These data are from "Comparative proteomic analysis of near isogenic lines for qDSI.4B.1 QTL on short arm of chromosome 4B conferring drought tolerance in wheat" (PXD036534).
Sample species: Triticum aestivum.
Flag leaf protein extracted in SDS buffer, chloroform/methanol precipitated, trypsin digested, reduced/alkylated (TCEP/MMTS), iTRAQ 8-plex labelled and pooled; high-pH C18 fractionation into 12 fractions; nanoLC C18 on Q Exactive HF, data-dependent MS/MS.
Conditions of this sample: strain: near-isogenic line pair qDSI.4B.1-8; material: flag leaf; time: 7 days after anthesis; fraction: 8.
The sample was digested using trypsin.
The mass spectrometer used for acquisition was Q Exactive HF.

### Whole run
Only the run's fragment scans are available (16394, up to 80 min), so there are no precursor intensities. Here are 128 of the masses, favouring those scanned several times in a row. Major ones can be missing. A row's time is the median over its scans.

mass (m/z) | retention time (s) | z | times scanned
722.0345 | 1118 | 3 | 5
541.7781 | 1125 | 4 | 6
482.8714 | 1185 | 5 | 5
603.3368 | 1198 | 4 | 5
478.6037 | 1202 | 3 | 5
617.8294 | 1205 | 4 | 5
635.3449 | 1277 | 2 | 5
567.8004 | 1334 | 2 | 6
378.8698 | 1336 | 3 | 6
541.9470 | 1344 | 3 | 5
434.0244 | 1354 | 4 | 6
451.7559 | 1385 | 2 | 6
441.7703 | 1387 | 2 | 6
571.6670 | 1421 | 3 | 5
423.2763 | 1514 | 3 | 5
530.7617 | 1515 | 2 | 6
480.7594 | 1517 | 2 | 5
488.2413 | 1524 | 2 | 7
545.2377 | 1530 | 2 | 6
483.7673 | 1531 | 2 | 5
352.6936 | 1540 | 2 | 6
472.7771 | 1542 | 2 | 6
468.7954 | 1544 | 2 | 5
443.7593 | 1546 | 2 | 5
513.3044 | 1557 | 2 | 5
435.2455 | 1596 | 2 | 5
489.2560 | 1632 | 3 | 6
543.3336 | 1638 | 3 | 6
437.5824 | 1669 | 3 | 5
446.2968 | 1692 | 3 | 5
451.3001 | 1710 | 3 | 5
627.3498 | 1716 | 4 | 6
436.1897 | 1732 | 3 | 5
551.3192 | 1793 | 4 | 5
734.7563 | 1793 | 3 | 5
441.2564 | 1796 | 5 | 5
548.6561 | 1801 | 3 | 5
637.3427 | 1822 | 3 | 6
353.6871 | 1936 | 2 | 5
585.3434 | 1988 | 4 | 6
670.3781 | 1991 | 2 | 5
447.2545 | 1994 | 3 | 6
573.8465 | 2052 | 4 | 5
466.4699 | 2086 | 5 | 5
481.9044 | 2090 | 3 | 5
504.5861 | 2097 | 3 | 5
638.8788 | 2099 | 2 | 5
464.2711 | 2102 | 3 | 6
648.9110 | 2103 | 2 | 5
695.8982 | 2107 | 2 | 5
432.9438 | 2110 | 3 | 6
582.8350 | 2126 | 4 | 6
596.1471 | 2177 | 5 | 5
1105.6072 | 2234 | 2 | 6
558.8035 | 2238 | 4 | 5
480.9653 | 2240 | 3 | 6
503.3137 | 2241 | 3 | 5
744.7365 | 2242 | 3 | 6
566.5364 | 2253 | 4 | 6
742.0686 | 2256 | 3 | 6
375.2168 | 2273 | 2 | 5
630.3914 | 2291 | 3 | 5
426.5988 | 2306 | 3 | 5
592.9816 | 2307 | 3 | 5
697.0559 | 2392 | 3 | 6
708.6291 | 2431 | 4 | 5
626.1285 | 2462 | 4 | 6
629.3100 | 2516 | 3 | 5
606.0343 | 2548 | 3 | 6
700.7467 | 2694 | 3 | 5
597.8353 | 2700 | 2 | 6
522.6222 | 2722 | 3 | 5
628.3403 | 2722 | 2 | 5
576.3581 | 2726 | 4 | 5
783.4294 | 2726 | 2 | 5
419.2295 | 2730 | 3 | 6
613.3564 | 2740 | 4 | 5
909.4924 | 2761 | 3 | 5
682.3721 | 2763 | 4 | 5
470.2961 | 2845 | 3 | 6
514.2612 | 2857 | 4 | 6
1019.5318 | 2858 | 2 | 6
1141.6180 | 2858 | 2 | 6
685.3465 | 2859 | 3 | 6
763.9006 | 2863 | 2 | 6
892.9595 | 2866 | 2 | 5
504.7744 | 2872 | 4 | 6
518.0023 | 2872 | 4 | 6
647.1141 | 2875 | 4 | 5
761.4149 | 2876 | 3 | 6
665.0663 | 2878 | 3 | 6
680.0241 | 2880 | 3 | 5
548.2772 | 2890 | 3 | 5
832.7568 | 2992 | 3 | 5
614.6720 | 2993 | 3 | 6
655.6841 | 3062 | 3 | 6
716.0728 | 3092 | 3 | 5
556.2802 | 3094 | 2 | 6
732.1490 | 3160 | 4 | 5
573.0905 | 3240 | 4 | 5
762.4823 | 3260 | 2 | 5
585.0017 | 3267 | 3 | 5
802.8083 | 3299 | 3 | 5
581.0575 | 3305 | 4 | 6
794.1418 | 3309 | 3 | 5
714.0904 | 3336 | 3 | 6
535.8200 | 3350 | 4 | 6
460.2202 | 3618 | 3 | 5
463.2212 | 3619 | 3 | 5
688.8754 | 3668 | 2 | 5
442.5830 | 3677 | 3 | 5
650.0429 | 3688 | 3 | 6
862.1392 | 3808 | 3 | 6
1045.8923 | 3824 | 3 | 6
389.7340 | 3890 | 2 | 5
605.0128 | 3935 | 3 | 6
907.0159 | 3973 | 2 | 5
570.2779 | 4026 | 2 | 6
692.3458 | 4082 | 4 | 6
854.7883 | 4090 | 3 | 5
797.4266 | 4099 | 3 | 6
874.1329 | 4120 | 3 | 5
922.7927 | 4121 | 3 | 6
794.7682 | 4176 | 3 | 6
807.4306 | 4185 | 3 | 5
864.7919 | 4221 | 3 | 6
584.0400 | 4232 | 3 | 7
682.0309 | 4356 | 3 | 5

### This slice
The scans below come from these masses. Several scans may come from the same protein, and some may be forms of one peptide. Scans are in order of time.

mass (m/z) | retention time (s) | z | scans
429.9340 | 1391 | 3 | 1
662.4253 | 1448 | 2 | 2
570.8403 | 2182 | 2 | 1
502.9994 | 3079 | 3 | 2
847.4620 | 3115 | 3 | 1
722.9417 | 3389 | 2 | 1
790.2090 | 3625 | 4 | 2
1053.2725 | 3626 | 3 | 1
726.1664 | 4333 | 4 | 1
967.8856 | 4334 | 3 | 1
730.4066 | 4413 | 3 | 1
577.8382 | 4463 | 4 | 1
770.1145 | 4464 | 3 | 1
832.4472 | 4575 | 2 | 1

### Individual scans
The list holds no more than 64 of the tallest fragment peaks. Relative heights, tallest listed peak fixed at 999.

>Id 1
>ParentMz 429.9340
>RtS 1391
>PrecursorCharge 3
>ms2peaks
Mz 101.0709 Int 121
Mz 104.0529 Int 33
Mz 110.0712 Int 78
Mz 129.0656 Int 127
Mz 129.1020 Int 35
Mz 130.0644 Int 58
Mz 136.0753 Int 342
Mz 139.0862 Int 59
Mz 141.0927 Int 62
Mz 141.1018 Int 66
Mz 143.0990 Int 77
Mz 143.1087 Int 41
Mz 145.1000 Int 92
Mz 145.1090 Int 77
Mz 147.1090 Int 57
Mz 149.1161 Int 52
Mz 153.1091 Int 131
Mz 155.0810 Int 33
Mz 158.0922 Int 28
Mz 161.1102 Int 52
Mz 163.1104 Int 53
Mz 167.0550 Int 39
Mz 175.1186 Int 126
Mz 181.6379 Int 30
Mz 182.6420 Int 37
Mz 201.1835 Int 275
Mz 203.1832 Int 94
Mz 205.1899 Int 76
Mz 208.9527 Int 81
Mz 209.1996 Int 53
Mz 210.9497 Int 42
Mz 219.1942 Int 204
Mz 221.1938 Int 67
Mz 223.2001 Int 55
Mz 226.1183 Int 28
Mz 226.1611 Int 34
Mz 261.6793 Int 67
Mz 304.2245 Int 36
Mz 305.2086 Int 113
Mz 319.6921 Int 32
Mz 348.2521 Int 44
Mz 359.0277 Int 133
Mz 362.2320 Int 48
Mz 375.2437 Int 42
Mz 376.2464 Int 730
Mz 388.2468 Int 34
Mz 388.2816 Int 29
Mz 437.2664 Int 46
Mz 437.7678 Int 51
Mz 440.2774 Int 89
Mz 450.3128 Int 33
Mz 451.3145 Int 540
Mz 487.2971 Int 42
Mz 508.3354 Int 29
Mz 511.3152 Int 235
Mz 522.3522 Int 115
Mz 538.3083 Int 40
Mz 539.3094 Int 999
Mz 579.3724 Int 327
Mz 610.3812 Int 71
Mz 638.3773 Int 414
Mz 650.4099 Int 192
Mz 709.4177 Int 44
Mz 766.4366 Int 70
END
Peptide: [+304.2054]-AYVAGAK[+304.2054]
ID confidence: 99%
Other candidates: nothing close
Source protein: Dienelactone hydrolase domain-containing protein (LOC123131988, A0A3B5YYM0)
Annotation: 101.07 -> internal AG-CO, 129.07 -> internal AG, 136.08 -> Y immonium, 226.16 -> y1^2, 261.68 -> y2^2, 305.21 -> cleaved tag, 348.25 -> a1, 375.24 -> y5^2, 376.25 -> b1, 451.31 -> y1, 511.32 -> a2, 522.35 -> y2, 539.31 -> b2, 579.37 -> y3, 610.38 -> a3, 638.38 -> b3, 650.41 -> y4, 709.42 -> b4, 766.44 -> b5

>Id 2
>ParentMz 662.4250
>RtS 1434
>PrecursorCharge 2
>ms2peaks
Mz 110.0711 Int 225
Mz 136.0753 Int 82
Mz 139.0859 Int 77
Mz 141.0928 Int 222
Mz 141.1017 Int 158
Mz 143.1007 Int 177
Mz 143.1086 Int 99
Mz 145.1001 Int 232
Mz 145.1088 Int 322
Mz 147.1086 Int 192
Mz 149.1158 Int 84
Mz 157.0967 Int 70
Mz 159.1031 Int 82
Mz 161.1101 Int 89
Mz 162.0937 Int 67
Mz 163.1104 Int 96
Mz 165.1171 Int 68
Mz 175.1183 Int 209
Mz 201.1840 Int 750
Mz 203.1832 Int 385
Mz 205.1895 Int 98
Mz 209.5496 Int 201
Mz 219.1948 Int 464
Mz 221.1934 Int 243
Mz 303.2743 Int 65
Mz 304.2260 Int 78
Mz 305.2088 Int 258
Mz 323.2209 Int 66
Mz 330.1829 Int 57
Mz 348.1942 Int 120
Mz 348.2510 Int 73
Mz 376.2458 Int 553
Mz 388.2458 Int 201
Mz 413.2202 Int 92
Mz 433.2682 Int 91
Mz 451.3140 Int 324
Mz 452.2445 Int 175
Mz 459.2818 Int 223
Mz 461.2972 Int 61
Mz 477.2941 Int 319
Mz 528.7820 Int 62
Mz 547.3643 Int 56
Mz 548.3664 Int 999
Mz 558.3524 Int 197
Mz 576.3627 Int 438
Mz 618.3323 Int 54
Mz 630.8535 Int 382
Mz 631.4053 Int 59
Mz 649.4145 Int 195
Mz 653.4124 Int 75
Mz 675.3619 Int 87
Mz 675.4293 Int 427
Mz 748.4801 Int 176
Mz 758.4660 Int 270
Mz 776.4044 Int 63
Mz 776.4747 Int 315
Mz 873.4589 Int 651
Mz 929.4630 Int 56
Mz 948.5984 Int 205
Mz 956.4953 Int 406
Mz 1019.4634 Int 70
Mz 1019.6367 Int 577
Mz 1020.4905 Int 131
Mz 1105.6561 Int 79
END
Peptide: [+304.2054]-ATVVTPK[+304.2054]
ID confidence: 99%
Other candidates: nothing close
Source protein: 20 kDa chaperonin, chloroplastic (LOC123157211, A0A1D6D1N1)
Annotation: 305.21 -> cleaved tag, 348.25 -> a1, 376.25 -> b1, 451.31 -> y1, 459.28 -> b2-H2O, 477.29 -> b2, 548.37 -> y2, 558.35 -> b3-H2O, 576.36 -> b3, 631.41 -> y3-H2O, 649.41 -> y3, 653.41 -> prec-H2O^2, 675.43 -> b4, 748.48 -> y4, 758.47 -> b5-H2O, 776.47 -> b5, 948.60 -> y6

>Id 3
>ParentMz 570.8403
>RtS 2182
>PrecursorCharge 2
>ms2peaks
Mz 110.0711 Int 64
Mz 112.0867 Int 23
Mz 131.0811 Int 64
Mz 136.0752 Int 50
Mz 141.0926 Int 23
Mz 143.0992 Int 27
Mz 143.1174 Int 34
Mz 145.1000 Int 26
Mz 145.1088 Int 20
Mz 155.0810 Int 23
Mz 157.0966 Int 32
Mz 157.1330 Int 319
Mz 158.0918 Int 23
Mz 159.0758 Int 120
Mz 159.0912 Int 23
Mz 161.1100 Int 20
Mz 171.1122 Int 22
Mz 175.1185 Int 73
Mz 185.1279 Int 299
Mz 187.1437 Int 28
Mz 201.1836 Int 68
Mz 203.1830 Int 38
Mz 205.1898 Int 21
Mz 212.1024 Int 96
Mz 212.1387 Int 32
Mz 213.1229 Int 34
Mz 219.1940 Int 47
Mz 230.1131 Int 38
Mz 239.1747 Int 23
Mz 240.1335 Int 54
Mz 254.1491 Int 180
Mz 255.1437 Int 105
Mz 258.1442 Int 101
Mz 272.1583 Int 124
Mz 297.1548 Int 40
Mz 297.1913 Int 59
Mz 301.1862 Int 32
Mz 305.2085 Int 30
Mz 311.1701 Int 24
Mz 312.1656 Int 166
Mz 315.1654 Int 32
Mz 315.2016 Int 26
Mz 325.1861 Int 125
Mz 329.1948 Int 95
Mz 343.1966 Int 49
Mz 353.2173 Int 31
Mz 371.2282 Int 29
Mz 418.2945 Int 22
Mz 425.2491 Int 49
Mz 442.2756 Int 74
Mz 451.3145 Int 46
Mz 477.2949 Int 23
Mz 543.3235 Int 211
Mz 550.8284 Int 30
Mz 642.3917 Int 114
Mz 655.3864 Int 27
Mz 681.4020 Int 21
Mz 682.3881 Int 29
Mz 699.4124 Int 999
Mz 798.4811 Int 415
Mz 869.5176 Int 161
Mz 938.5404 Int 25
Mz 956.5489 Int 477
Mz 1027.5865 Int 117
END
Peptide: LASAVGVTLGPR
ID confidence: 99%
Other candidates: nothing close
Source protein: a variant or close relative of RuBisCO large subunit-binding protein subunit alpha, chloroplastic (P08823)
Annotation: 112.09 -> R-NH3 immonium, 131.08 -> internal AS-CO, 143.12 -> internal AV-CO, 155.08 -> internal GP, 157.10 -> internal VG, 157.13 -> a2, 158.09 -> y1-NH3, 159.08 -> internal AS, 171.11 -> internal AV, 175.12 -> y1, 185.13 -> b2, 212.10 -> internal ASA-H2O, 230.11 -> internal ASA, 240.13 -> internal SAV-H2O, 254.15 -> b3-H2O, 255.14 -> y2-NH3, 258.14 -> internal SAV, 272.16 -> b3, 312.17 -> y3-NH3, 315.17 -> internal SAVG, 315.20 -> a4, 325.19 -> b4-H2O, 329.19 -> y3, 343.20 -> b4, 371.23 -> internal GVTL, 425.25 -> y4-NH3, 442.28 -> y4, 543.32 -> y5, 642.39 -> y6, 682.39 -> y7-NH3, 798.48 -> y8, 938.54 -> y10-H2O, 956.55 -> y10, 1027.59 -> y11

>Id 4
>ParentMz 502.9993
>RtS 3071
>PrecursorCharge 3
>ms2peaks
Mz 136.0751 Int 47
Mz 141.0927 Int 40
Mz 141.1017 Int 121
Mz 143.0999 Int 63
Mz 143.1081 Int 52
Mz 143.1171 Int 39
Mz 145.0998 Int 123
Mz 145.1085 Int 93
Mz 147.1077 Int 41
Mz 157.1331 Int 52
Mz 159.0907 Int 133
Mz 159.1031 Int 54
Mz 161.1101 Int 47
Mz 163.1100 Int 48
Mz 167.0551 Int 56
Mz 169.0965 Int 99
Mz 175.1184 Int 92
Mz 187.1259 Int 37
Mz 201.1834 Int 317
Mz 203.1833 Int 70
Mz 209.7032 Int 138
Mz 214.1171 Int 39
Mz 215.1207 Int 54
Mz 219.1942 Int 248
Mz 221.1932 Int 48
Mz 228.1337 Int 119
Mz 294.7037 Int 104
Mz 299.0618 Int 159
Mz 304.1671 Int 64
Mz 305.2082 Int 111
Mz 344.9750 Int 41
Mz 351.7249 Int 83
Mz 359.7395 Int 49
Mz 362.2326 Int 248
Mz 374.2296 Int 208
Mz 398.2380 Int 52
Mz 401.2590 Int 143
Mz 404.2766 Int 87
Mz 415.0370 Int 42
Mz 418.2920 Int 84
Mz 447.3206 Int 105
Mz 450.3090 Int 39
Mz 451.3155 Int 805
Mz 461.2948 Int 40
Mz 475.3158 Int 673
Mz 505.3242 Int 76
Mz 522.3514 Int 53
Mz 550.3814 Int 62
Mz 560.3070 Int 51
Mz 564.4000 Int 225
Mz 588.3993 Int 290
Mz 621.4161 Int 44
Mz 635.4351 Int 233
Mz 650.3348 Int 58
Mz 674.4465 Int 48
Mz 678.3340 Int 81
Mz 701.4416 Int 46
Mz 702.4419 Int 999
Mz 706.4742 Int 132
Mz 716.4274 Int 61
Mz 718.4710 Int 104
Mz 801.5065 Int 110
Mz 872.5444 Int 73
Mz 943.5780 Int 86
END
Peptide: [+304.2054]-GIINVAAIK[+304.2054]
ID confidence: 98%
Other candidates: nothing close
Source protein: RuBisCO large subunit-binding protein subunit alpha, chloroplastic (P08823)
Annotation: 214.12 -> internal NV, 228.13 -> internal IN, 362.23 -> b1, 398.24 -> internal INVA, 447.32 -> a2, 451.32 -> y1, 475.32 -> b2, 564.40 -> y2, 588.40 -> b3, 635.44 -> y3, 674.45 -> a4, 702.44 -> b4, 706.47 -> y4, 801.51 -> b5, 872.54 -> b6, 943.58 -> b7

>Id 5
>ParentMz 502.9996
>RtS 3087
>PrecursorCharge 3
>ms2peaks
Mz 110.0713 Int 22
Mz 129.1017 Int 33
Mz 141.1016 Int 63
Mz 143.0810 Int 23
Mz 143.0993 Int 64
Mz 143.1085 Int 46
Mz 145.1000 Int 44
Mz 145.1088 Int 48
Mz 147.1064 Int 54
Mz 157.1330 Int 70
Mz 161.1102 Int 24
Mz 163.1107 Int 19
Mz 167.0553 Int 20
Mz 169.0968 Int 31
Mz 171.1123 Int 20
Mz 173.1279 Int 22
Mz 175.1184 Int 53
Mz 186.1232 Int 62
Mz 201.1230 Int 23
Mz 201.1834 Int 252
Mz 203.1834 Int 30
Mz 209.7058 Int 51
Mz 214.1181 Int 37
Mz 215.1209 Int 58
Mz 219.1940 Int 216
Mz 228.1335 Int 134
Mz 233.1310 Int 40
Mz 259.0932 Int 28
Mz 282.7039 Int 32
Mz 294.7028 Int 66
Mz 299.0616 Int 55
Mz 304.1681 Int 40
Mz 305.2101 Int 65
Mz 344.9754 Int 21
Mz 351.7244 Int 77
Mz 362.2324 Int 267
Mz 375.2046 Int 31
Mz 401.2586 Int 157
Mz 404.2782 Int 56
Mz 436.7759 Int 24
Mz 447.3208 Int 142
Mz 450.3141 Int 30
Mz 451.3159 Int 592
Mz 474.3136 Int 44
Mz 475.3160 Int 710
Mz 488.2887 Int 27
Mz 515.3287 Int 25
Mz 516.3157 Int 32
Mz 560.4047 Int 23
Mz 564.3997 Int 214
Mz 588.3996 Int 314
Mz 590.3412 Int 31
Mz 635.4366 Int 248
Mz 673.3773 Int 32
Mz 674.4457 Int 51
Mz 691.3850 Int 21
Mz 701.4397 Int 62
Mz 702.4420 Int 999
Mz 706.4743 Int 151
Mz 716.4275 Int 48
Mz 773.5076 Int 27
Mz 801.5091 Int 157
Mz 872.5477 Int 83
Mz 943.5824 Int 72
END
The same precursor as scan 4 and at about the same time. Shared peaks include that scan's b4, b5, b6, b7, y1, y2, y3 and y4.
Peptide: [+304.2054]-GIINVAAIK[+304.2054]
ID confidence: 98%
Other candidates: nothing close
Source protein: RuBisCO large subunit-binding protein subunit alpha, chloroplastic (P08823)
Annotation: 143.08 -> internal AA, 171.11 -> internal VA, 186.12 -> internal NV-CO, 214.12 -> internal NV, 228.13 -> internal IN, 282.70 -> y2^2, 305.21 -> cleaved tag, 362.23 -> b1, 447.32 -> a2, 451.32 -> y1, 475.32 -> b2, 560.40 -> a3, 564.40 -> y2, 588.40 -> b3, 635.44 -> y3, 674.45 -> a4, 702.44 -> b4, 706.47 -> y4, 801.51 -> b5, 872.55 -> b6, 943.58 -> b7

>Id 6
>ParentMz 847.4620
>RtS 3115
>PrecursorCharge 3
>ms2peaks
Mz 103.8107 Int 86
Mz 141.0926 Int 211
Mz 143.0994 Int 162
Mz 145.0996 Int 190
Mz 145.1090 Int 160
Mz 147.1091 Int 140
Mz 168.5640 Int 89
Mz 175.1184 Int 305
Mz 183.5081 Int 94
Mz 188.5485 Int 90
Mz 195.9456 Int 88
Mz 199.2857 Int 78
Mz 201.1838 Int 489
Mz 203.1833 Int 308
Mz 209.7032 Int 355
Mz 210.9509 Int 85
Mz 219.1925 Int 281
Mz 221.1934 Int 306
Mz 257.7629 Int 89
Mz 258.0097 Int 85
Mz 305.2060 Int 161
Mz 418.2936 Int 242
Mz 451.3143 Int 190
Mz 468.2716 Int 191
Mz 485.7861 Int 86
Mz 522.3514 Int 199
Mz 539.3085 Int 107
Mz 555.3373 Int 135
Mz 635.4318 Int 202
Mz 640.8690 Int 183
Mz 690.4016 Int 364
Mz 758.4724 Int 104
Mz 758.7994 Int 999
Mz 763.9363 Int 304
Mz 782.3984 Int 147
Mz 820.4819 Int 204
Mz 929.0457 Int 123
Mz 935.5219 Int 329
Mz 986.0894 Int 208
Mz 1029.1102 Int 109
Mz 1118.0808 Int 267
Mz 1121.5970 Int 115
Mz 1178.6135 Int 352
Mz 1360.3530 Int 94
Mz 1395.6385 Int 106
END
Peptide: [+304.2054]-YAGGEFK[+304.2054]GADGTNYIVLR at M+1
ID confidence: 90%
Other candidates: nothing close
Source protein: 20 kDa chaperonin, chloroplastic (LOC123157211, A0A1D6D1N1)
Annotation: 175.12 -> y1, 468.27 -> b1, 539.31 -> b2, 782.40 -> b5, 935.52 -> y8, 1118.08 -> b16-NH3^2, 1121.60 -> y10, 1178.61 -> y11

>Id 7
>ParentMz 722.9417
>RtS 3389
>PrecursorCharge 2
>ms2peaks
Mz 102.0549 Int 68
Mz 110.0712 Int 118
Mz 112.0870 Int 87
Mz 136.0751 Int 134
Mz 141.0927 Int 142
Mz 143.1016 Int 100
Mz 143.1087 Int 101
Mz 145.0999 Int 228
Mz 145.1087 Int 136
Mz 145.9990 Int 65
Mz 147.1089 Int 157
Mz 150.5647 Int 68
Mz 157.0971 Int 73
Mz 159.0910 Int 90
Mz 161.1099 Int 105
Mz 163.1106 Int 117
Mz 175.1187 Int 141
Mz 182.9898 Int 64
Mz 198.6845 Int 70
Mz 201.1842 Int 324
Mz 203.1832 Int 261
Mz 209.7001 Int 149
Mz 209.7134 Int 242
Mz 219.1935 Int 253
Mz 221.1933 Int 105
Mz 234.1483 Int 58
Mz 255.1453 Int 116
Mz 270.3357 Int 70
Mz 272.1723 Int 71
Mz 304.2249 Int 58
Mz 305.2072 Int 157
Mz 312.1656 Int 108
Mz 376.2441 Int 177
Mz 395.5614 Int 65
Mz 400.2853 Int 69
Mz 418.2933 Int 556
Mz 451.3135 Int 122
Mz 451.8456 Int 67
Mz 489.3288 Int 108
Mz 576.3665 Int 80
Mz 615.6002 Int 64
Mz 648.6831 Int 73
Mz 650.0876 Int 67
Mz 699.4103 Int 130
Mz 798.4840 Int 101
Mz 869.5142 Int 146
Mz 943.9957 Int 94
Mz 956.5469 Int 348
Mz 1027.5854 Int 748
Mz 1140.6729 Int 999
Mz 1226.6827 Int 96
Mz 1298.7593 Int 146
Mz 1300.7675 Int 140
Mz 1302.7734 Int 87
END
Compared with scan 3, this peptide measures about 304.20 Da heavier. The peaks in common include that scan's y1, y8, y10 and y11. Shifted by that mass: scan 3's b2 to 489.33, b3 to 576.37.
Peptide: [+304.2054]-LASAVGVTLGPR
ID confidence: 99%
Other candidates: nothing close
Source protein: a variant or close relative of RuBisCO large subunit-binding protein subunit alpha, chloroplastic (P08823)
Annotation: 112.09 -> R-NH3 immonium, 175.12 -> y1, 255.15 -> y2-NH3, 272.17 -> y2, 312.17 -> y3-NH3, 418.29 -> b1, 489.33 -> b2, 576.37 -> b3, 699.41 -> y7, 798.48 -> y8, 869.51 -> y9, 956.55 -> y10, 1027.59 -> y11

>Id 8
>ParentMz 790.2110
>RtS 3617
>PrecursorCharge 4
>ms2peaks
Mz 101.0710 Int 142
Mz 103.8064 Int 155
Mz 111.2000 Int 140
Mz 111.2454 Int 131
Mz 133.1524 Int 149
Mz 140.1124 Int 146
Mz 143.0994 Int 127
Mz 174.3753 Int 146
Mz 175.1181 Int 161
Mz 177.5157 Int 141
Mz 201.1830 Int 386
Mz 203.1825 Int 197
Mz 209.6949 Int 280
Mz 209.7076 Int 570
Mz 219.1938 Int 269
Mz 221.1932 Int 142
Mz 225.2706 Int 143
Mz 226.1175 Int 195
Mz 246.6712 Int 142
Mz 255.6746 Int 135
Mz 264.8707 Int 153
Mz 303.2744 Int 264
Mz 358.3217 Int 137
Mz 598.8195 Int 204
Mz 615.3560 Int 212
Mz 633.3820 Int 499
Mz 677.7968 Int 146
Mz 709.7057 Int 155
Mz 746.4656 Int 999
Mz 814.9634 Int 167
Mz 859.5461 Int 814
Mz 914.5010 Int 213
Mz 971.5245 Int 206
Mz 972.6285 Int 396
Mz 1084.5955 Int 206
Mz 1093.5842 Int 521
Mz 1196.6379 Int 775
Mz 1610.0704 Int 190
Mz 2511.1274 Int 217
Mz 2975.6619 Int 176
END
Peptide: [+304.2054]-TIGGILLPSSAQSK[+304.2054]PQGGEIVAVGGGR
ID confidence: 90%
Other candidates: nothing close
Source protein: 20 kDa chaperonin, chloroplastic (LOC123157211, A0A1D6D1N1)
Annotation: 101.07 -> Q immonium, 175.12 -> y1, 226.12 -> internal PQ, 598.82 -> y13^2, 615.36 -> y7, 633.38 -> b4, 746.47 -> b5, 814.96 -> y14^2, 859.55 -> b6, 914.50 -> y10, 971.52 -> y11, 972.63 -> b7, 1084.60 -> y20-H2O^2, 1093.58 -> y20^2, 1196.64 -> y13

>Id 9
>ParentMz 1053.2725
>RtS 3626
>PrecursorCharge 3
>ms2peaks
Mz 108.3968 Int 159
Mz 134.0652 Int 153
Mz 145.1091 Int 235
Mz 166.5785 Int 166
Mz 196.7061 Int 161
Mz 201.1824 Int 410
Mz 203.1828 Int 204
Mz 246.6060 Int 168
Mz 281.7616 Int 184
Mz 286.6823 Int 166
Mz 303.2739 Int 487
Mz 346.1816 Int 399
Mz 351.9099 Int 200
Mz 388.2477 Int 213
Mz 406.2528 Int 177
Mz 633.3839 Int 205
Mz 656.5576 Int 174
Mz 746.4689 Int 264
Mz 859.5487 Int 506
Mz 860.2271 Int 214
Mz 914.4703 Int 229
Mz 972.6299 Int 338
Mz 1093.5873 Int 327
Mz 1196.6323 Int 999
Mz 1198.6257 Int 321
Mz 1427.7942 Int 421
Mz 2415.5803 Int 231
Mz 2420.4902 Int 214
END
Same neutral mass as scan 8, in a different charge state and at about the same time. Recurring here: that scan's b4, b5, b6, b7, y13 and y20^2.
Peptide: [+304.2054]-TIGGILLPSSAQSK[+304.2054]PQGGEIVAVGGGR
ID confidence: 90%
Other candidates: nothing close
Source protein: 20 kDa chaperonin, chloroplastic (LOC123157211, A0A1D6D1N1)
Annotation: 346.18 -> y4, 406.25 -> b1, 633.38 -> b4, 746.47 -> b5, 859.55 -> b6, 972.63 -> b7, 1093.59 -> y20^2, 1196.63 -> y13

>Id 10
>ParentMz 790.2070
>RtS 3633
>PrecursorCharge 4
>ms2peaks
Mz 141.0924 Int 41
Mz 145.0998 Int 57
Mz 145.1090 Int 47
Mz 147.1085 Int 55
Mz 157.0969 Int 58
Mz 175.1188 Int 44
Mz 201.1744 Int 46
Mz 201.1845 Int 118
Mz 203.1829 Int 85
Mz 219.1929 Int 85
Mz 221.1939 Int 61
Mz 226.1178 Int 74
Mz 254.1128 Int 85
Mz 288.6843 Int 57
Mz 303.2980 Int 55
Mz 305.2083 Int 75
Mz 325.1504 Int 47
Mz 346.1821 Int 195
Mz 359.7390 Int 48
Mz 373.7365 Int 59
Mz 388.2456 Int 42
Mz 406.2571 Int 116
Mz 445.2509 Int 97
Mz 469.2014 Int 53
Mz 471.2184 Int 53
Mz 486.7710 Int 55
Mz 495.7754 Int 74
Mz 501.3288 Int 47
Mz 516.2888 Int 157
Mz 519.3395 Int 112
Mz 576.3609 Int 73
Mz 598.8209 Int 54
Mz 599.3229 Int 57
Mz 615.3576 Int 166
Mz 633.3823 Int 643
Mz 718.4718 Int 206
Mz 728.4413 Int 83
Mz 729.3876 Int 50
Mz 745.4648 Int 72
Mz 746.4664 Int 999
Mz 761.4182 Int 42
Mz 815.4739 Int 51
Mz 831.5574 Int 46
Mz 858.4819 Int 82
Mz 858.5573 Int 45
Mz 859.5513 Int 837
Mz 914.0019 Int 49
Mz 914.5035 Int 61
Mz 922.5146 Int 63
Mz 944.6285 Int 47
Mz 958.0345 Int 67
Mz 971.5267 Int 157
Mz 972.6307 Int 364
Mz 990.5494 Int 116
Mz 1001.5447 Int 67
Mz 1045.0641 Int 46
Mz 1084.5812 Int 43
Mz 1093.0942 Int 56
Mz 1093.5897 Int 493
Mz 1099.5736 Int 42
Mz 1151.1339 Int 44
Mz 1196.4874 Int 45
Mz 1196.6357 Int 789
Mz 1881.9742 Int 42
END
Same neutral mass as scan 9, at another charge and at about the same time. Shared peaks include that scan's b1, b4, b5, b6, b7, y4, y13 and y20^2.
Peptide: [+304.2054]-TIGGILLPSSAQSK[+304.2054]PQGGEIVAVGGGR
ID confidence: 99%
Other candidates: nothing close
Source protein: 20 kDa chaperonin, chloroplastic (LOC123157211, A0A1D6D1N1)
Annotation: 157.10 -> internal VG, 175.12 -> y1, 226.12 -> internal PQ, 346.18 -> y4, 406.26 -> b1, 445.25 -> y5, 469.20 -> internal PQGGE, 471.22 -> internal PSSAQ, 501.33 -> b2-H2O, 516.29 -> y6, 519.34 -> b2, 576.36 -> b3, 598.82 -> y13^2, 599.32 -> y13^2 iso1, 615.36 -> y7, 633.38 -> b4, 718.47 -> a5, 728.44 -> y8, 729.39 -> y20^3, 746.47 -> b5, 831.56 -> a6, 858.48 -> y15^2, 859.55 -> b6, 914.00 -> y16-NH3^2, 914.50 -> y10, 922.51 -> y16^2, 958.03 -> y17^2, 971.53 -> y11, 972.63 -> b7, 1001.54 -> y18^2, 1045.06 -> y19^2, 1084.58 -> y20-H2O^2, 1093.59 -> y20^2, 1099.57 -> y12, 1196.64 -> y13

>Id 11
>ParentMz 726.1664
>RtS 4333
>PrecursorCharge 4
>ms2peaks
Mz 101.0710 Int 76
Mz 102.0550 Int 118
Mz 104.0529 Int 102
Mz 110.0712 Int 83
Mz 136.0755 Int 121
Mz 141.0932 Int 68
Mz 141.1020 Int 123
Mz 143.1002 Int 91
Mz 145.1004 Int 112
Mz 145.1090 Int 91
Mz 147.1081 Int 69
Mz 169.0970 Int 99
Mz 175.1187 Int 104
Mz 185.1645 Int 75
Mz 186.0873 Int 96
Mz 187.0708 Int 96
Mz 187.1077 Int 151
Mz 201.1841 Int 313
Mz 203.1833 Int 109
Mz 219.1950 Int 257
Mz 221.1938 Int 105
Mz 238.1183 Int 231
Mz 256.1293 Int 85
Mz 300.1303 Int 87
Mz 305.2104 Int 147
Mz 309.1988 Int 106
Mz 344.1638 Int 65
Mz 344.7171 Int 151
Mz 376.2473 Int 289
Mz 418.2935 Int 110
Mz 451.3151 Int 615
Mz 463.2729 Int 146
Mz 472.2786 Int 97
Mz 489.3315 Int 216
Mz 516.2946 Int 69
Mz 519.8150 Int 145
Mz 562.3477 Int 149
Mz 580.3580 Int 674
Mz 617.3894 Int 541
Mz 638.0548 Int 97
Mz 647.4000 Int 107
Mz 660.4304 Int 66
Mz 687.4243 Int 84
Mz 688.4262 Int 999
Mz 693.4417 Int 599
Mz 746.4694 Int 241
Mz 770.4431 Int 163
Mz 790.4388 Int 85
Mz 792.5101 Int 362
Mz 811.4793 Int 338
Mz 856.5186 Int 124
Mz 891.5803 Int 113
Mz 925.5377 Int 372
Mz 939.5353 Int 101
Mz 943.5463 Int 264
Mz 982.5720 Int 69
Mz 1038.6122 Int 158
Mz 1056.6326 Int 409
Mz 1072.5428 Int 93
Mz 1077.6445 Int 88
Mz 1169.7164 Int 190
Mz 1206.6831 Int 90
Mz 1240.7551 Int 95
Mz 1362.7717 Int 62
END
Peptide: [+304.2054]-ALQAPASLIANNAGVEGEVVIEK[+304.2054]
ID confidence: 99%
Other candidates: nothing close
Source protein: RuBisCO large subunit-binding protein subunit alpha, chloroplastic (P08823)
Annotation: 101.07 -> Q immonium, 102.06 -> E immonium, 141.10 -> internal AP-CO, 169.10 -> internal AP, 186.09 -> internal AN, 187.07 -> internal EG, 238.12 -> internal PAS-H2O, 256.13 -> internal PAS, 300.13 -> internal ANN, 305.21 -> cleaved tag, 376.25 -> b1, 451.32 -> y1, 489.33 -> b2, 562.35 -> y2-H2O, 580.36 -> y2, 617.39 -> b3, 660.43 -> a4, 688.43 -> b4, 693.44 -> y3, 792.51 -> y4, 856.52 -> b6, 891.58 -> y5, 925.54 -> b7-H2O, 943.55 -> b7, 1038.61 -> b8-H2O, 1056.63 -> b8, 1077.64 -> y7, 1169.72 -> b9, 1206.68 -> y8, 1240.76 -> b10, 1362.77 -> y10

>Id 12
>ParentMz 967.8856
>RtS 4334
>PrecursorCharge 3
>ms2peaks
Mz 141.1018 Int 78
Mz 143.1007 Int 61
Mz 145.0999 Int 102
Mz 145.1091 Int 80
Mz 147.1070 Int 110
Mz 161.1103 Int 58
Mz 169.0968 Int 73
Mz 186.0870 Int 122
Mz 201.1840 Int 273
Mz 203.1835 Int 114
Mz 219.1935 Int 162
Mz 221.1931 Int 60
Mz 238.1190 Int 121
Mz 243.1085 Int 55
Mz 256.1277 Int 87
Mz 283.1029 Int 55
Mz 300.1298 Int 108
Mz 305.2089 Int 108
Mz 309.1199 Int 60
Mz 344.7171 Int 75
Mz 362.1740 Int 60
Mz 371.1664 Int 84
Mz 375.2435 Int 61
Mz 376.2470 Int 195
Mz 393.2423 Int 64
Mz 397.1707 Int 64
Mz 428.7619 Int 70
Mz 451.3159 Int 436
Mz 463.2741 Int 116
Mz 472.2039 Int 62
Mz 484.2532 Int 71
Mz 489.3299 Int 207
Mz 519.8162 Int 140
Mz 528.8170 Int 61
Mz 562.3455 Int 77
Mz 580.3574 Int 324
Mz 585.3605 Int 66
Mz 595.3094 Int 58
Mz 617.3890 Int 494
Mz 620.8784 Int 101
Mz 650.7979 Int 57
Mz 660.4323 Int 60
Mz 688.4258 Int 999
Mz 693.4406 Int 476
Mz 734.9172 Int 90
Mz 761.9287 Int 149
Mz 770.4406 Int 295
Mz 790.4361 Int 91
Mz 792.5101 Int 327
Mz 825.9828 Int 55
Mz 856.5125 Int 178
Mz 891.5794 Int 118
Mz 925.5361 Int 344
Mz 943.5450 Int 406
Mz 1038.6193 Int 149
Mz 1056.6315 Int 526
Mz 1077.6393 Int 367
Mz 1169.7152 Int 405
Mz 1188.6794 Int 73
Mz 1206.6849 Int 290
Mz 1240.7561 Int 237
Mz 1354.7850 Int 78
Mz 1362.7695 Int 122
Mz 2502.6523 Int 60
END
Same neutral mass as scan 11, in a different charge state and at about the same time. The peaks in common include that scan's y1, y2, y3, y4, y5, y7, y8 and y10.
Peptide: [+304.2054]-ALQAPASLIANNAGVEGEVVIEK[+304.2054]
ID confidence: 99%
Other candidates: nothing close
Source protein: RuBisCO large subunit-binding protein subunit alpha, chloroplastic (P08823)
Annotation: 141.10 -> internal AP-CO, 169.10 -> internal AP, 186.09 -> internal AN, 238.12 -> internal PAS-H2O, 243.11 -> internal NAG, 256.13 -> internal PAS, 300.13 -> internal ANN, 305.21 -> cleaved tag, 371.17 -> internal ANNA, 376.25 -> b1, 451.32 -> y1, 489.33 -> b2, 562.35 -> y2-H2O, 580.36 -> y2, 617.39 -> b3, 660.43 -> a4, 688.43 -> b4, 693.44 -> y3, 792.51 -> y4, 856.51 -> b6, 891.58 -> y5, 925.54 -> b7-H2O, 943.55 -> b7, 1038.62 -> b8-H2O, 1056.63 -> b8, 1077.64 -> y7, 1169.72 -> b9, 1188.68 -> y8-H2O, 1206.68 -> y8, 1240.76 -> b10, 1354.79 -> b11, 1362.77 -> y10

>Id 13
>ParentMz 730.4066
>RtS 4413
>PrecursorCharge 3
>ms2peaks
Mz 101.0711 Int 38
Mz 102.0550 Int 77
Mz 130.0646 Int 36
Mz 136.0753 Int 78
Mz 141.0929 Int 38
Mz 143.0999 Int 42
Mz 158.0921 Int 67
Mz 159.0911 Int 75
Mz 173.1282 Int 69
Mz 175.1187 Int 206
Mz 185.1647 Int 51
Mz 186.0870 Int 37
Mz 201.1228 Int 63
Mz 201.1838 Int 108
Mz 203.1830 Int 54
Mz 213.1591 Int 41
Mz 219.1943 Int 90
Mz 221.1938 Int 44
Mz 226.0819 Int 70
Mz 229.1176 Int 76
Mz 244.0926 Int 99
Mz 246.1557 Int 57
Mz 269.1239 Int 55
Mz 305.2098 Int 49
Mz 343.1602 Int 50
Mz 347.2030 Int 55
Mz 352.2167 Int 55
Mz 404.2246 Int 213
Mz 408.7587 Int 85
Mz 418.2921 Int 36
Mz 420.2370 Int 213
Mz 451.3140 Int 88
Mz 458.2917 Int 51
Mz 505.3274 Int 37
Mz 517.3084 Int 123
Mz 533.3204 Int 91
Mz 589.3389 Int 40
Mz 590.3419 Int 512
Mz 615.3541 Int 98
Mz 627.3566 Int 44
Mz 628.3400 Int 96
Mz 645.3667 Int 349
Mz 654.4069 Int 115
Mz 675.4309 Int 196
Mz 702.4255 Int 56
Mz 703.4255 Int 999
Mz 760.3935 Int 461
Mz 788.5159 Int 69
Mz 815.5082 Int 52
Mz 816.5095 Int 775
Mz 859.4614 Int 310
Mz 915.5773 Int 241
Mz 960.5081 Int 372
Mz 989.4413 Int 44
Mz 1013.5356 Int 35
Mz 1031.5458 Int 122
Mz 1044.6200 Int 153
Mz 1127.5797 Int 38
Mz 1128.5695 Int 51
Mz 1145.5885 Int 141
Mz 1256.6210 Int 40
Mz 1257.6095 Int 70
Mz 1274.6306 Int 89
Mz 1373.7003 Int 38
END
Peptide: [+304.2054]-DLGLLVENATVDQLGTAR
ID confidence: 99%
Other candidates: nothing close
Source protein: RuBisCO large subunit-binding protein subunit alpha, chloroplastic (P08823)
Annotation: 101.07 -> Q immonium, 102.06 -> E immonium, 158.09 -> y1-NH3, 173.13 -> internal TV-CO, 175.12 -> y1, 185.16 -> internal LV-CO, 186.09 -> internal NA, 201.12 -> internal TV, 213.16 -> internal LV, 226.08 -> internal EN-H2O, 229.12 -> internal VE, 244.09 -> internal EN, 246.16 -> y2, 305.21 -> cleaved tag, 343.16 -> internal VEN, 347.20 -> y3, 404.22 -> y4, 420.24 -> b1, 505.33 -> a2, 517.31 -> y5, 533.32 -> b2, 590.34 -> b3, 627.36 -> y6-H2O, 628.34 -> y6-NH3, 645.37 -> y6, 675.43 -> a4, 703.43 -> b4, 760.39 -> y7, 788.52 -> a5, 816.51 -> b5, 859.46 -> y8, 915.58 -> b6, 960.51 -> y9, 1013.54 -> y10-H2O, 1031.55 -> y10, 1044.62 -> b7, 1127.58 -> y11-H2O, 1128.57 -> y11-NH3, 1145.59 -> y11, 1256.62 -> y12-H2O, 1257.61 -> y12-NH3, 1274.63 -> y12, 1373.70 -> y13

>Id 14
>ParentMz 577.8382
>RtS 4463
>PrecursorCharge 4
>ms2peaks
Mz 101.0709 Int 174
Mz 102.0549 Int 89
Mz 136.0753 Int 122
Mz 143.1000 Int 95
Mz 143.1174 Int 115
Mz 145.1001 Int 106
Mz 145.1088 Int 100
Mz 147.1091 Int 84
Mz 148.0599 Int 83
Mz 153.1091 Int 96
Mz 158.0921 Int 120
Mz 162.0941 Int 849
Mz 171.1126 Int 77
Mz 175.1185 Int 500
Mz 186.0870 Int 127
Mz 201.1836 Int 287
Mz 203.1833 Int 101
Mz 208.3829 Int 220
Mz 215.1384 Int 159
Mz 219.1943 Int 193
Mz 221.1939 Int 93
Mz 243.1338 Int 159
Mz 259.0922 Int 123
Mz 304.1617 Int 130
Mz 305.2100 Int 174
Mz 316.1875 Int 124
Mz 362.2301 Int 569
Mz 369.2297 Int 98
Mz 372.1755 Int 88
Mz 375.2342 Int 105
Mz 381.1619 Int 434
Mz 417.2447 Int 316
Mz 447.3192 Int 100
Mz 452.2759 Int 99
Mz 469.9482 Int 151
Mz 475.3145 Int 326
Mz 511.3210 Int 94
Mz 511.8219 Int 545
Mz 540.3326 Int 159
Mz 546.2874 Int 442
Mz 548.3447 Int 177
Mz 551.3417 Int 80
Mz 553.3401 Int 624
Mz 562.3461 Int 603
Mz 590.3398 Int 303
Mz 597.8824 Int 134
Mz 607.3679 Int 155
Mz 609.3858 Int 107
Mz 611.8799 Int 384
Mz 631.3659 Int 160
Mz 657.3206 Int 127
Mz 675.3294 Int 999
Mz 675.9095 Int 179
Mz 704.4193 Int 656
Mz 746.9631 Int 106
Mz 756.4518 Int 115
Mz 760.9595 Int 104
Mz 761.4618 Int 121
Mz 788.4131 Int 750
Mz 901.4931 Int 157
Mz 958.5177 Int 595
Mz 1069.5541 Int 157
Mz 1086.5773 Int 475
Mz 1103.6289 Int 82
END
Peptide: [+304.2054]-GIDK[+304.2054]TVQGLIEELER
ID confidence: 99%
Other candidates: nothing close
Source protein: RuBisCO large subunit-binding protein subunit alpha, chloroplastic (P08823)
Annotation: 101.07 -> Q immonium, 102.05 -> E immonium, 143.12 -> internal GL-CO, 158.09 -> y1-NH3, 171.11 -> internal GL, 175.12 -> y1, 186.09 -> internal QG, 215.14 -> internal IE-CO, 243.13 -> internal IE, 259.09 -> internal EE, 304.16 -> y2, 305.21 -> cleaved tag, 362.23 -> b1, 372.18 -> internal IEE, 417.24 -> y3, 447.32 -> a2, 475.31 -> b2, 511.82 -> b4^2, 546.29 -> y4, 553.34 -> b5-H2O^2, 562.35 -> b5^2, 590.34 -> b3, 611.88 -> b6^2, 657.32 -> y5-H2O, 675.33 -> y5, 675.91 -> b7^2, 704.42 -> b8^2, 760.96 -> b9^2, 761.46 -> b9^2 iso1, 788.41 -> y6, 901.49 -> y7, 958.52 -> y8, 1069.55 -> y9-NH3, 1086.58 -> y9

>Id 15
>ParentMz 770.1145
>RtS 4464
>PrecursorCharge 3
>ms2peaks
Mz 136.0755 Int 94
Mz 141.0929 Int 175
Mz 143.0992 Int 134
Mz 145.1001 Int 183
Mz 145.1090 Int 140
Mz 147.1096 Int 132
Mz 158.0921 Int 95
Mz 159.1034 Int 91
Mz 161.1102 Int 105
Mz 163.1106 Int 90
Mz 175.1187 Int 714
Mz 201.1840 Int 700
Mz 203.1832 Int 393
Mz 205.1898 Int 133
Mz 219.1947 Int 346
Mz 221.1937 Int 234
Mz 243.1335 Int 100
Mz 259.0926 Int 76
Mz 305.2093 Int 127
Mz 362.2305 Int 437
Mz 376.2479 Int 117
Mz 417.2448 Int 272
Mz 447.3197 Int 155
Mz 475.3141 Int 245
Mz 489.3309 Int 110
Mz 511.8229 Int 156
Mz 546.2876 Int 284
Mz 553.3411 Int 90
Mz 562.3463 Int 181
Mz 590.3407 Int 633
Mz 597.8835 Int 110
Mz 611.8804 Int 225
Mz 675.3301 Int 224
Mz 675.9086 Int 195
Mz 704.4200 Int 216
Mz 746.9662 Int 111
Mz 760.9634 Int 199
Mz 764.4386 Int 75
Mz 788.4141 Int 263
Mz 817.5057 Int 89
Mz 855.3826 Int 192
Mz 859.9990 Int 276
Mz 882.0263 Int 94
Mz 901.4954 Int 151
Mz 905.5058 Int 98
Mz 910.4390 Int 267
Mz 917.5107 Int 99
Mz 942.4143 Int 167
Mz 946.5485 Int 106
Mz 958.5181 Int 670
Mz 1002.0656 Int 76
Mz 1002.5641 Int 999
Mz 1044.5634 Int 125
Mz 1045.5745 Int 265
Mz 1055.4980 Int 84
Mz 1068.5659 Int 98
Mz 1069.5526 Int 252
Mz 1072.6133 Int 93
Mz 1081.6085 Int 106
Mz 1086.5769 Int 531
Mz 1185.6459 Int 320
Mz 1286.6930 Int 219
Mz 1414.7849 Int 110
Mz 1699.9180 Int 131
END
Same neutral mass as scan 14, at another charge and at about the same time. Shared peaks include scan 14's y1, y3, y4, y5, y6, y7, y8 and y9.
Peptide: [+304.2054]-GIDK[+304.2054]TVQGLIEELER
ID confidence: 99%
Other candidates: nothing close
Source protein: RuBisCO large subunit-binding protein subunit alpha, chloroplastic (P08823)
Annotation: 158.09 -> y1-NH3, 175.12 -> y1, 243.13 -> internal IE, 259.09 -> internal EE, 305.21 -> cleaved tag, 362.23 -> b1, 417.24 -> y3, 447.32 -> a2, 475.31 -> b2, 511.82 -> b4^2, 546.29 -> y4, 553.34 -> b5-H2O^2, 562.35 -> b5^2, 590.34 -> b3, 611.88 -> b6^2, 675.33 -> y5, 675.91 -> b7^2, 704.42 -> b8^2, 760.96 -> b9^2, 764.44 -> prec-NH3^3, 788.41 -> y6, 817.51 -> b10^2, 860.00 -> y12^2, 882.03 -> b11^2, 901.50 -> y7, 917.51 -> y13^2, 946.55 -> b12^2, 958.52 -> y8, 1068.57 -> y9-H2O, 1069.55 -> y9-NH3, 1086.58 -> y9, 1185.65 -> y10, 1286.69 -> y11

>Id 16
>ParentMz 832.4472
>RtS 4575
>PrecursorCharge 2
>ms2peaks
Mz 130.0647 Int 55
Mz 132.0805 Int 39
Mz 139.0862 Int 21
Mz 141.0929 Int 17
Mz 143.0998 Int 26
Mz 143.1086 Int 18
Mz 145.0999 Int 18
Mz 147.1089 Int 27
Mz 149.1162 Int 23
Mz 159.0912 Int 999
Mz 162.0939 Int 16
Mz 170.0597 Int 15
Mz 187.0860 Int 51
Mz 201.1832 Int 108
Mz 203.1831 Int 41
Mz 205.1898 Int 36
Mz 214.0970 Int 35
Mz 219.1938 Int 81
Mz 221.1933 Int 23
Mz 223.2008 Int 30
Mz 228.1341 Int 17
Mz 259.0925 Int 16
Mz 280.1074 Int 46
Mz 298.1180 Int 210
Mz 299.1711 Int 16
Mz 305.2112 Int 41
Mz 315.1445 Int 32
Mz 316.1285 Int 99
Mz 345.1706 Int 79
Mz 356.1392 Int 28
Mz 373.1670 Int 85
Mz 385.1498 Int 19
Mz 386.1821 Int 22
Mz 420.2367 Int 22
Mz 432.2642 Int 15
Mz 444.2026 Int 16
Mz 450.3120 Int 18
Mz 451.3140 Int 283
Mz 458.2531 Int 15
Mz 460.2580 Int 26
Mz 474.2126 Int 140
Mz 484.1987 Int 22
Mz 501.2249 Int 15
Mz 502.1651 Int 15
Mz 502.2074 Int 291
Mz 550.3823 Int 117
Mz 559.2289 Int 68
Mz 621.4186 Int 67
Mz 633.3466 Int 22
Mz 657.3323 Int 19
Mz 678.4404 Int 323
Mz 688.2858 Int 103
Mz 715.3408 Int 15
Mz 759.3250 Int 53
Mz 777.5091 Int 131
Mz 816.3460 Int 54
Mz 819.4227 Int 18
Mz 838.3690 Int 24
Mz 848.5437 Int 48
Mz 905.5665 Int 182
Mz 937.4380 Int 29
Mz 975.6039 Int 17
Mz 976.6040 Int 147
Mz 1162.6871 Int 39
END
Peptide: [+42.0106]-SWWWAGAVGAVK[+304.2054]
ID confidence: 99%
Other candidates: nothing close
Source protein: PRISE-like Rossmann-fold domain-containing protein (CFC21_038381, A0A9R1FCH5)
Annotation: 159.09 -> W immonium, 228.13 -> internal GAV, 298.12 -> b2-H2O, 299.17 -> internal AGAV, 305.21 -> cleaved tag, 315.14 -> internal WAG, 316.13 -> b2, 345.17 -> internal WW-CO, 373.17 -> internal WW, 386.18 -> internal WAGA, 444.20 -> internal WWA, 451.31 -> y1, 474.21 -> a3, 484.20 -> b3-H2O, 501.22 -> internal WWAG, 502.21 -> b3, 550.38 -> y2, 621.42 -> y3, 678.44 -> y4, 688.29 -> b4, 759.33 -> b5, 777.51 -> y5, 816.35 -> b6, 848.54 -> y6, 905.57 -> y7, 976.60 -> y8, 1162.69 -> y9

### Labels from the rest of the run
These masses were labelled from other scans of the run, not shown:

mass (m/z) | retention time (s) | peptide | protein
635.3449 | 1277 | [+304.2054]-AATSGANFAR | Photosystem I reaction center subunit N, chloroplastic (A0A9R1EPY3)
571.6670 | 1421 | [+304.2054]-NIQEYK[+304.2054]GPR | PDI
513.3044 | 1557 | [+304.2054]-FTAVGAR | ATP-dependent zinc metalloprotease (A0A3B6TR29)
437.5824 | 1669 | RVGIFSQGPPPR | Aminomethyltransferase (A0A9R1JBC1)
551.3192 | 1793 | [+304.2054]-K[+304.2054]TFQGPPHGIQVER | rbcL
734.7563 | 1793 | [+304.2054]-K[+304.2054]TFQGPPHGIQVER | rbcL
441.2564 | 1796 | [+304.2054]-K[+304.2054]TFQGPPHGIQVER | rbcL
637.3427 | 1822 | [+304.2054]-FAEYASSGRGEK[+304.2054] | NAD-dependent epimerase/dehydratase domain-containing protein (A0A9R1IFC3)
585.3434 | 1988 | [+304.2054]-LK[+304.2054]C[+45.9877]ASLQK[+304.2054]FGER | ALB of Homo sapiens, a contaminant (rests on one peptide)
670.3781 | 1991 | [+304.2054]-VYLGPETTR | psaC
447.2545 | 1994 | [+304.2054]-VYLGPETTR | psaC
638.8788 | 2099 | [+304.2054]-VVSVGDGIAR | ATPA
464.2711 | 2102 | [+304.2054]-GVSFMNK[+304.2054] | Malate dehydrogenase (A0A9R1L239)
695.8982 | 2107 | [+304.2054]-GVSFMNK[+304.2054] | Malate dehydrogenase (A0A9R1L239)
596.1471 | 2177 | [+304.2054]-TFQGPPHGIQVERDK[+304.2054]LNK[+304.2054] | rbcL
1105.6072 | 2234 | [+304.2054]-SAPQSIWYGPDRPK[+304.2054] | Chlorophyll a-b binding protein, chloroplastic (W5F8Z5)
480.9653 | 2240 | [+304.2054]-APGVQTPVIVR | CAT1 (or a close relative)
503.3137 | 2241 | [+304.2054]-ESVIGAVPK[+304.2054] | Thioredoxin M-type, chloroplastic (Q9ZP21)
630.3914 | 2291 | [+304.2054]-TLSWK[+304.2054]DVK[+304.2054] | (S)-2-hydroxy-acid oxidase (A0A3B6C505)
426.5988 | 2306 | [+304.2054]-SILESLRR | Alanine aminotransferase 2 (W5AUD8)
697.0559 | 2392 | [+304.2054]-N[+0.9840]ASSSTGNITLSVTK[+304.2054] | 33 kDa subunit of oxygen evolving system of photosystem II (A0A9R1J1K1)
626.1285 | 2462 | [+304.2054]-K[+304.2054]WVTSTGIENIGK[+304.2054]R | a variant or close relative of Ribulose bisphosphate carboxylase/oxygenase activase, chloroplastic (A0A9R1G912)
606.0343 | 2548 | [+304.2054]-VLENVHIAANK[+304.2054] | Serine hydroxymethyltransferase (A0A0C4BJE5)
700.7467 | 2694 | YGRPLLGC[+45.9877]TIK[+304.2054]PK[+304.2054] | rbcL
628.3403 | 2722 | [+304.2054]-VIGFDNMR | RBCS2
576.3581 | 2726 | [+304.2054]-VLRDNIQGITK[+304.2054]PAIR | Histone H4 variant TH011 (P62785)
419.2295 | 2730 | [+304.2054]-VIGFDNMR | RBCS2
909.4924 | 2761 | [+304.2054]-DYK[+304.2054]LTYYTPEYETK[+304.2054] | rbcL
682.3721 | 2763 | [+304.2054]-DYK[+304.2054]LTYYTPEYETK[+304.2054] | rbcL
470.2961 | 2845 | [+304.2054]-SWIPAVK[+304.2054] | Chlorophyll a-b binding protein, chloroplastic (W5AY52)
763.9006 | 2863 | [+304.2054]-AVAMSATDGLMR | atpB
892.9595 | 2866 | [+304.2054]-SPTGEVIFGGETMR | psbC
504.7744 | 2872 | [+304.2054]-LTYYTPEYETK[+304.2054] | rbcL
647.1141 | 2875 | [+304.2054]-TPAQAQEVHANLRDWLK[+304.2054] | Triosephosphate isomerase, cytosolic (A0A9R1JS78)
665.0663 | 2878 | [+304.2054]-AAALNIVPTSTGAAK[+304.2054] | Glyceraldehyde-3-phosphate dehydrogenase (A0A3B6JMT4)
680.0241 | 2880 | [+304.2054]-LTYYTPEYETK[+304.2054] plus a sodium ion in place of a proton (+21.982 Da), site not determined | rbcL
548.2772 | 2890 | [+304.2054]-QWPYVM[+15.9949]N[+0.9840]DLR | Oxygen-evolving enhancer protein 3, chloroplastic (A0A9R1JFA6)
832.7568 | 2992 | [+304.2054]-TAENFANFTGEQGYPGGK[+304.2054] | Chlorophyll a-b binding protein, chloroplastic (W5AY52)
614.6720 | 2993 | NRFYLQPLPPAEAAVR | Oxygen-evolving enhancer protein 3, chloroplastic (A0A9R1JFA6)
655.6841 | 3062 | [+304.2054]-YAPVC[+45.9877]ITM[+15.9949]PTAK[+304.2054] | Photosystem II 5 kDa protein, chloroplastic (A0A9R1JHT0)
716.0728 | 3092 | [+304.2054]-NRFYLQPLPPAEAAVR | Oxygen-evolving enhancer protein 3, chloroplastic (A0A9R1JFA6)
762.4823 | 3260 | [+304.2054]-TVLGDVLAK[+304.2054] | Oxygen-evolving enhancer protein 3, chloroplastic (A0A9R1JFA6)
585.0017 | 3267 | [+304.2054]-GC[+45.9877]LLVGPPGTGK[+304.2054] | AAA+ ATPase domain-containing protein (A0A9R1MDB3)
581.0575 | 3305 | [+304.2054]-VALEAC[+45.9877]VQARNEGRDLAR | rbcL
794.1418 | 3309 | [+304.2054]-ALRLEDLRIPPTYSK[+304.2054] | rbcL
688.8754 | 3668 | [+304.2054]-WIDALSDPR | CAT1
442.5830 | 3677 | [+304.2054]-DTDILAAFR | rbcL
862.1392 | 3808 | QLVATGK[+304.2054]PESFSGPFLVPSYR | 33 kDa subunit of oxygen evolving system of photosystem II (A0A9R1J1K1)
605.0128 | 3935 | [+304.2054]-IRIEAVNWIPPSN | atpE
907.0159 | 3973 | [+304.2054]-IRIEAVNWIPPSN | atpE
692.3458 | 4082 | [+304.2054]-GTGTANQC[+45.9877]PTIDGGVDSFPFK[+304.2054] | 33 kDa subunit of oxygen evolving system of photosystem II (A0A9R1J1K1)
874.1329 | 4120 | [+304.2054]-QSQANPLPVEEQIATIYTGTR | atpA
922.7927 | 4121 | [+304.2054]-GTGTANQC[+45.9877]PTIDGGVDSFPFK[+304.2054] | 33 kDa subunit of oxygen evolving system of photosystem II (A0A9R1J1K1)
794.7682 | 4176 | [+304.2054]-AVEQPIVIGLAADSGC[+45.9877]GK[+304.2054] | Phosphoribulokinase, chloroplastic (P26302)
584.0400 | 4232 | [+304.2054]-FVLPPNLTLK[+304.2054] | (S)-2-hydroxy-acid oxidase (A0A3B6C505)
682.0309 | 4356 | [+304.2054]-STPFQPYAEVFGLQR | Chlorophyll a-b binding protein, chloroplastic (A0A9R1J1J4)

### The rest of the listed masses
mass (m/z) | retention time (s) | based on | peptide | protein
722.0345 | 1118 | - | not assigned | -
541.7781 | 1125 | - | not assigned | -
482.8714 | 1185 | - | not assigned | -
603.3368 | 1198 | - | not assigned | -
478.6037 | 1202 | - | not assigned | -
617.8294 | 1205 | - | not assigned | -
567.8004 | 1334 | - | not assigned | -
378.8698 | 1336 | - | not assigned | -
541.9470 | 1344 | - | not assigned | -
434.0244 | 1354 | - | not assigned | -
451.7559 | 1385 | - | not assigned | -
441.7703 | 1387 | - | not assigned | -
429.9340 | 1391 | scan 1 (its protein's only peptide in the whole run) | [+304.2054]-AYVAGAK[+304.2054] | Dienelactone hydrolase domain-containing protein (A0A3B5YYM0) (rests on one peptide)
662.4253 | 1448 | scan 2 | [+304.2054]-ATVVTPK[+304.2054] | 20 kDa chaperonin, chloroplastic (A0A1D6D1N1)
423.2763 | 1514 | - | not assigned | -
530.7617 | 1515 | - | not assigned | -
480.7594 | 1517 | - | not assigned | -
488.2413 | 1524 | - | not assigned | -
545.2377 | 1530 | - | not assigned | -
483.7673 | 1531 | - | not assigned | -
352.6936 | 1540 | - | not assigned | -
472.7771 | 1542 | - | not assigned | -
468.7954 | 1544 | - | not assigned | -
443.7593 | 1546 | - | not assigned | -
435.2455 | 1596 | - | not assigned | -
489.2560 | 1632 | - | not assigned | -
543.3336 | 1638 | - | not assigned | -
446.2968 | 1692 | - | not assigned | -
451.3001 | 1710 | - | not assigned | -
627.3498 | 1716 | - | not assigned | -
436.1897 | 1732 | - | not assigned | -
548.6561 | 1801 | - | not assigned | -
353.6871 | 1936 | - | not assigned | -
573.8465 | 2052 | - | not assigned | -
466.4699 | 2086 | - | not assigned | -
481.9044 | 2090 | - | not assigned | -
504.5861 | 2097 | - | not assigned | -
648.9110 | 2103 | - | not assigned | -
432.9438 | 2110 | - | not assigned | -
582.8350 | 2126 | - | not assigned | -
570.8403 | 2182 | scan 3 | LASAVGVTLGPR | a variant or close relative of RuBisCO large subunit-binding protein subunit alpha, chloroplastic (P08823)
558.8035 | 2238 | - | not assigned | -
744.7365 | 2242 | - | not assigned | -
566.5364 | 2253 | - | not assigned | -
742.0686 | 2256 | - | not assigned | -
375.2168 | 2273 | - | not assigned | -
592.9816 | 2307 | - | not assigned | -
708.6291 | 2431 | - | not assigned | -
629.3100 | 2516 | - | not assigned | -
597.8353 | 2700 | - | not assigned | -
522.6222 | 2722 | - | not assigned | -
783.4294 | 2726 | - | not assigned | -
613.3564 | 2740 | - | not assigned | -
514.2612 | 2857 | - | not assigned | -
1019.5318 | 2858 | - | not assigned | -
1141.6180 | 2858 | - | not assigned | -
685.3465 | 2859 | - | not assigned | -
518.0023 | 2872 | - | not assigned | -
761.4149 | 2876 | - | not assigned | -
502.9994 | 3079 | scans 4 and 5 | [+304.2054]-GIINVAAIK[+304.2054] | RuBisCO large subunit-binding protein subunit alpha, chloroplastic (P08823)
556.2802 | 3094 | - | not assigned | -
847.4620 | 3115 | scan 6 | [+304.2054]-YAGGEFK[+304.2054]GADGTNYIVLR at M+1 | 20 kDa chaperonin, chloroplastic (A0A1D6D1N1)
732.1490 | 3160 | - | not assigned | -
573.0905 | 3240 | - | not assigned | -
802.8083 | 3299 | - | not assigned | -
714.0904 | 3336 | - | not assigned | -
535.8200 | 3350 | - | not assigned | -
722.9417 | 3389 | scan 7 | [+304.2054]-LASAVGVTLGPR | a variant or close relative of RuBisCO large subunit-binding protein subunit alpha, chloroplastic (P08823)
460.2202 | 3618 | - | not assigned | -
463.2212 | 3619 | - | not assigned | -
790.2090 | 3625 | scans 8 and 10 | [+304.2054]-TIGGILLPSSAQSK[+304.2054]PQGGEIVAVGGGR | 20 kDa chaperonin, chloroplastic (A0A1D6D1N1)
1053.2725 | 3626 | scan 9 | [+304.2054]-TIGGILLPSSAQSK[+304.2054]PQGGEIVAVGGGR | 20 kDa chaperonin, chloroplastic (A0A1D6D1N1)
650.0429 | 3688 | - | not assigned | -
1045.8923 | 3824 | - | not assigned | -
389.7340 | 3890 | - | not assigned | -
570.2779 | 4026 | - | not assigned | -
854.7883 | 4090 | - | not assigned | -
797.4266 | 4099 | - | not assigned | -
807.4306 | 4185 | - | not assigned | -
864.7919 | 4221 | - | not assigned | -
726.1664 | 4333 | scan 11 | [+304.2054]-ALQAPASLIANNAGVEGEVVIEK[+304.2054] | RuBisCO large subunit-binding protein subunit alpha, chloroplastic (P08823)
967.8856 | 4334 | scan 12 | [+304.2054]-ALQAPASLIANNAGVEGEVVIEK[+304.2054] | RuBisCO large subunit-binding protein subunit alpha, chloroplastic (P08823)
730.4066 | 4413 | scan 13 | [+304.2054]-DLGLLVENATVDQLGTAR | RuBisCO large subunit-binding protein subunit alpha, chloroplastic (P08823)
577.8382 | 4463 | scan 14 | [+304.2054]-GIDK[+304.2054]TVQGLIEELER | RuBisCO large subunit-binding protein subunit alpha, chloroplastic (P08823)
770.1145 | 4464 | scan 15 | [+304.2054]-GIDK[+304.2054]TVQGLIEELER | RuBisCO large subunit-binding protein subunit alpha, chloroplastic (P08823)
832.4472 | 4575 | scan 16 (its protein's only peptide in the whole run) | [+42.0106]-SWWWAGAVGAVK[+304.2054] | PRISE-like Rossmann-fold domain-containing protein (A0A9R1FCH5) (rests on one peptide)

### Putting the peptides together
- Scans 2, 6, 8, 9 and 10: 3 peptides of 20 kDa chaperonin, chloroplastic (LOC123157211, A0A1D6D1N1). These scans cover residues 46-52, 74-100 and 221-238 of its 247 residues.
- Scans 3, 4, 5, 7, 11, 12, 13, 14 and 15: 5 peptides of RuBisCO large subunit-binding protein subunit alpha, chloroplastic (P08823) or of its close relatives.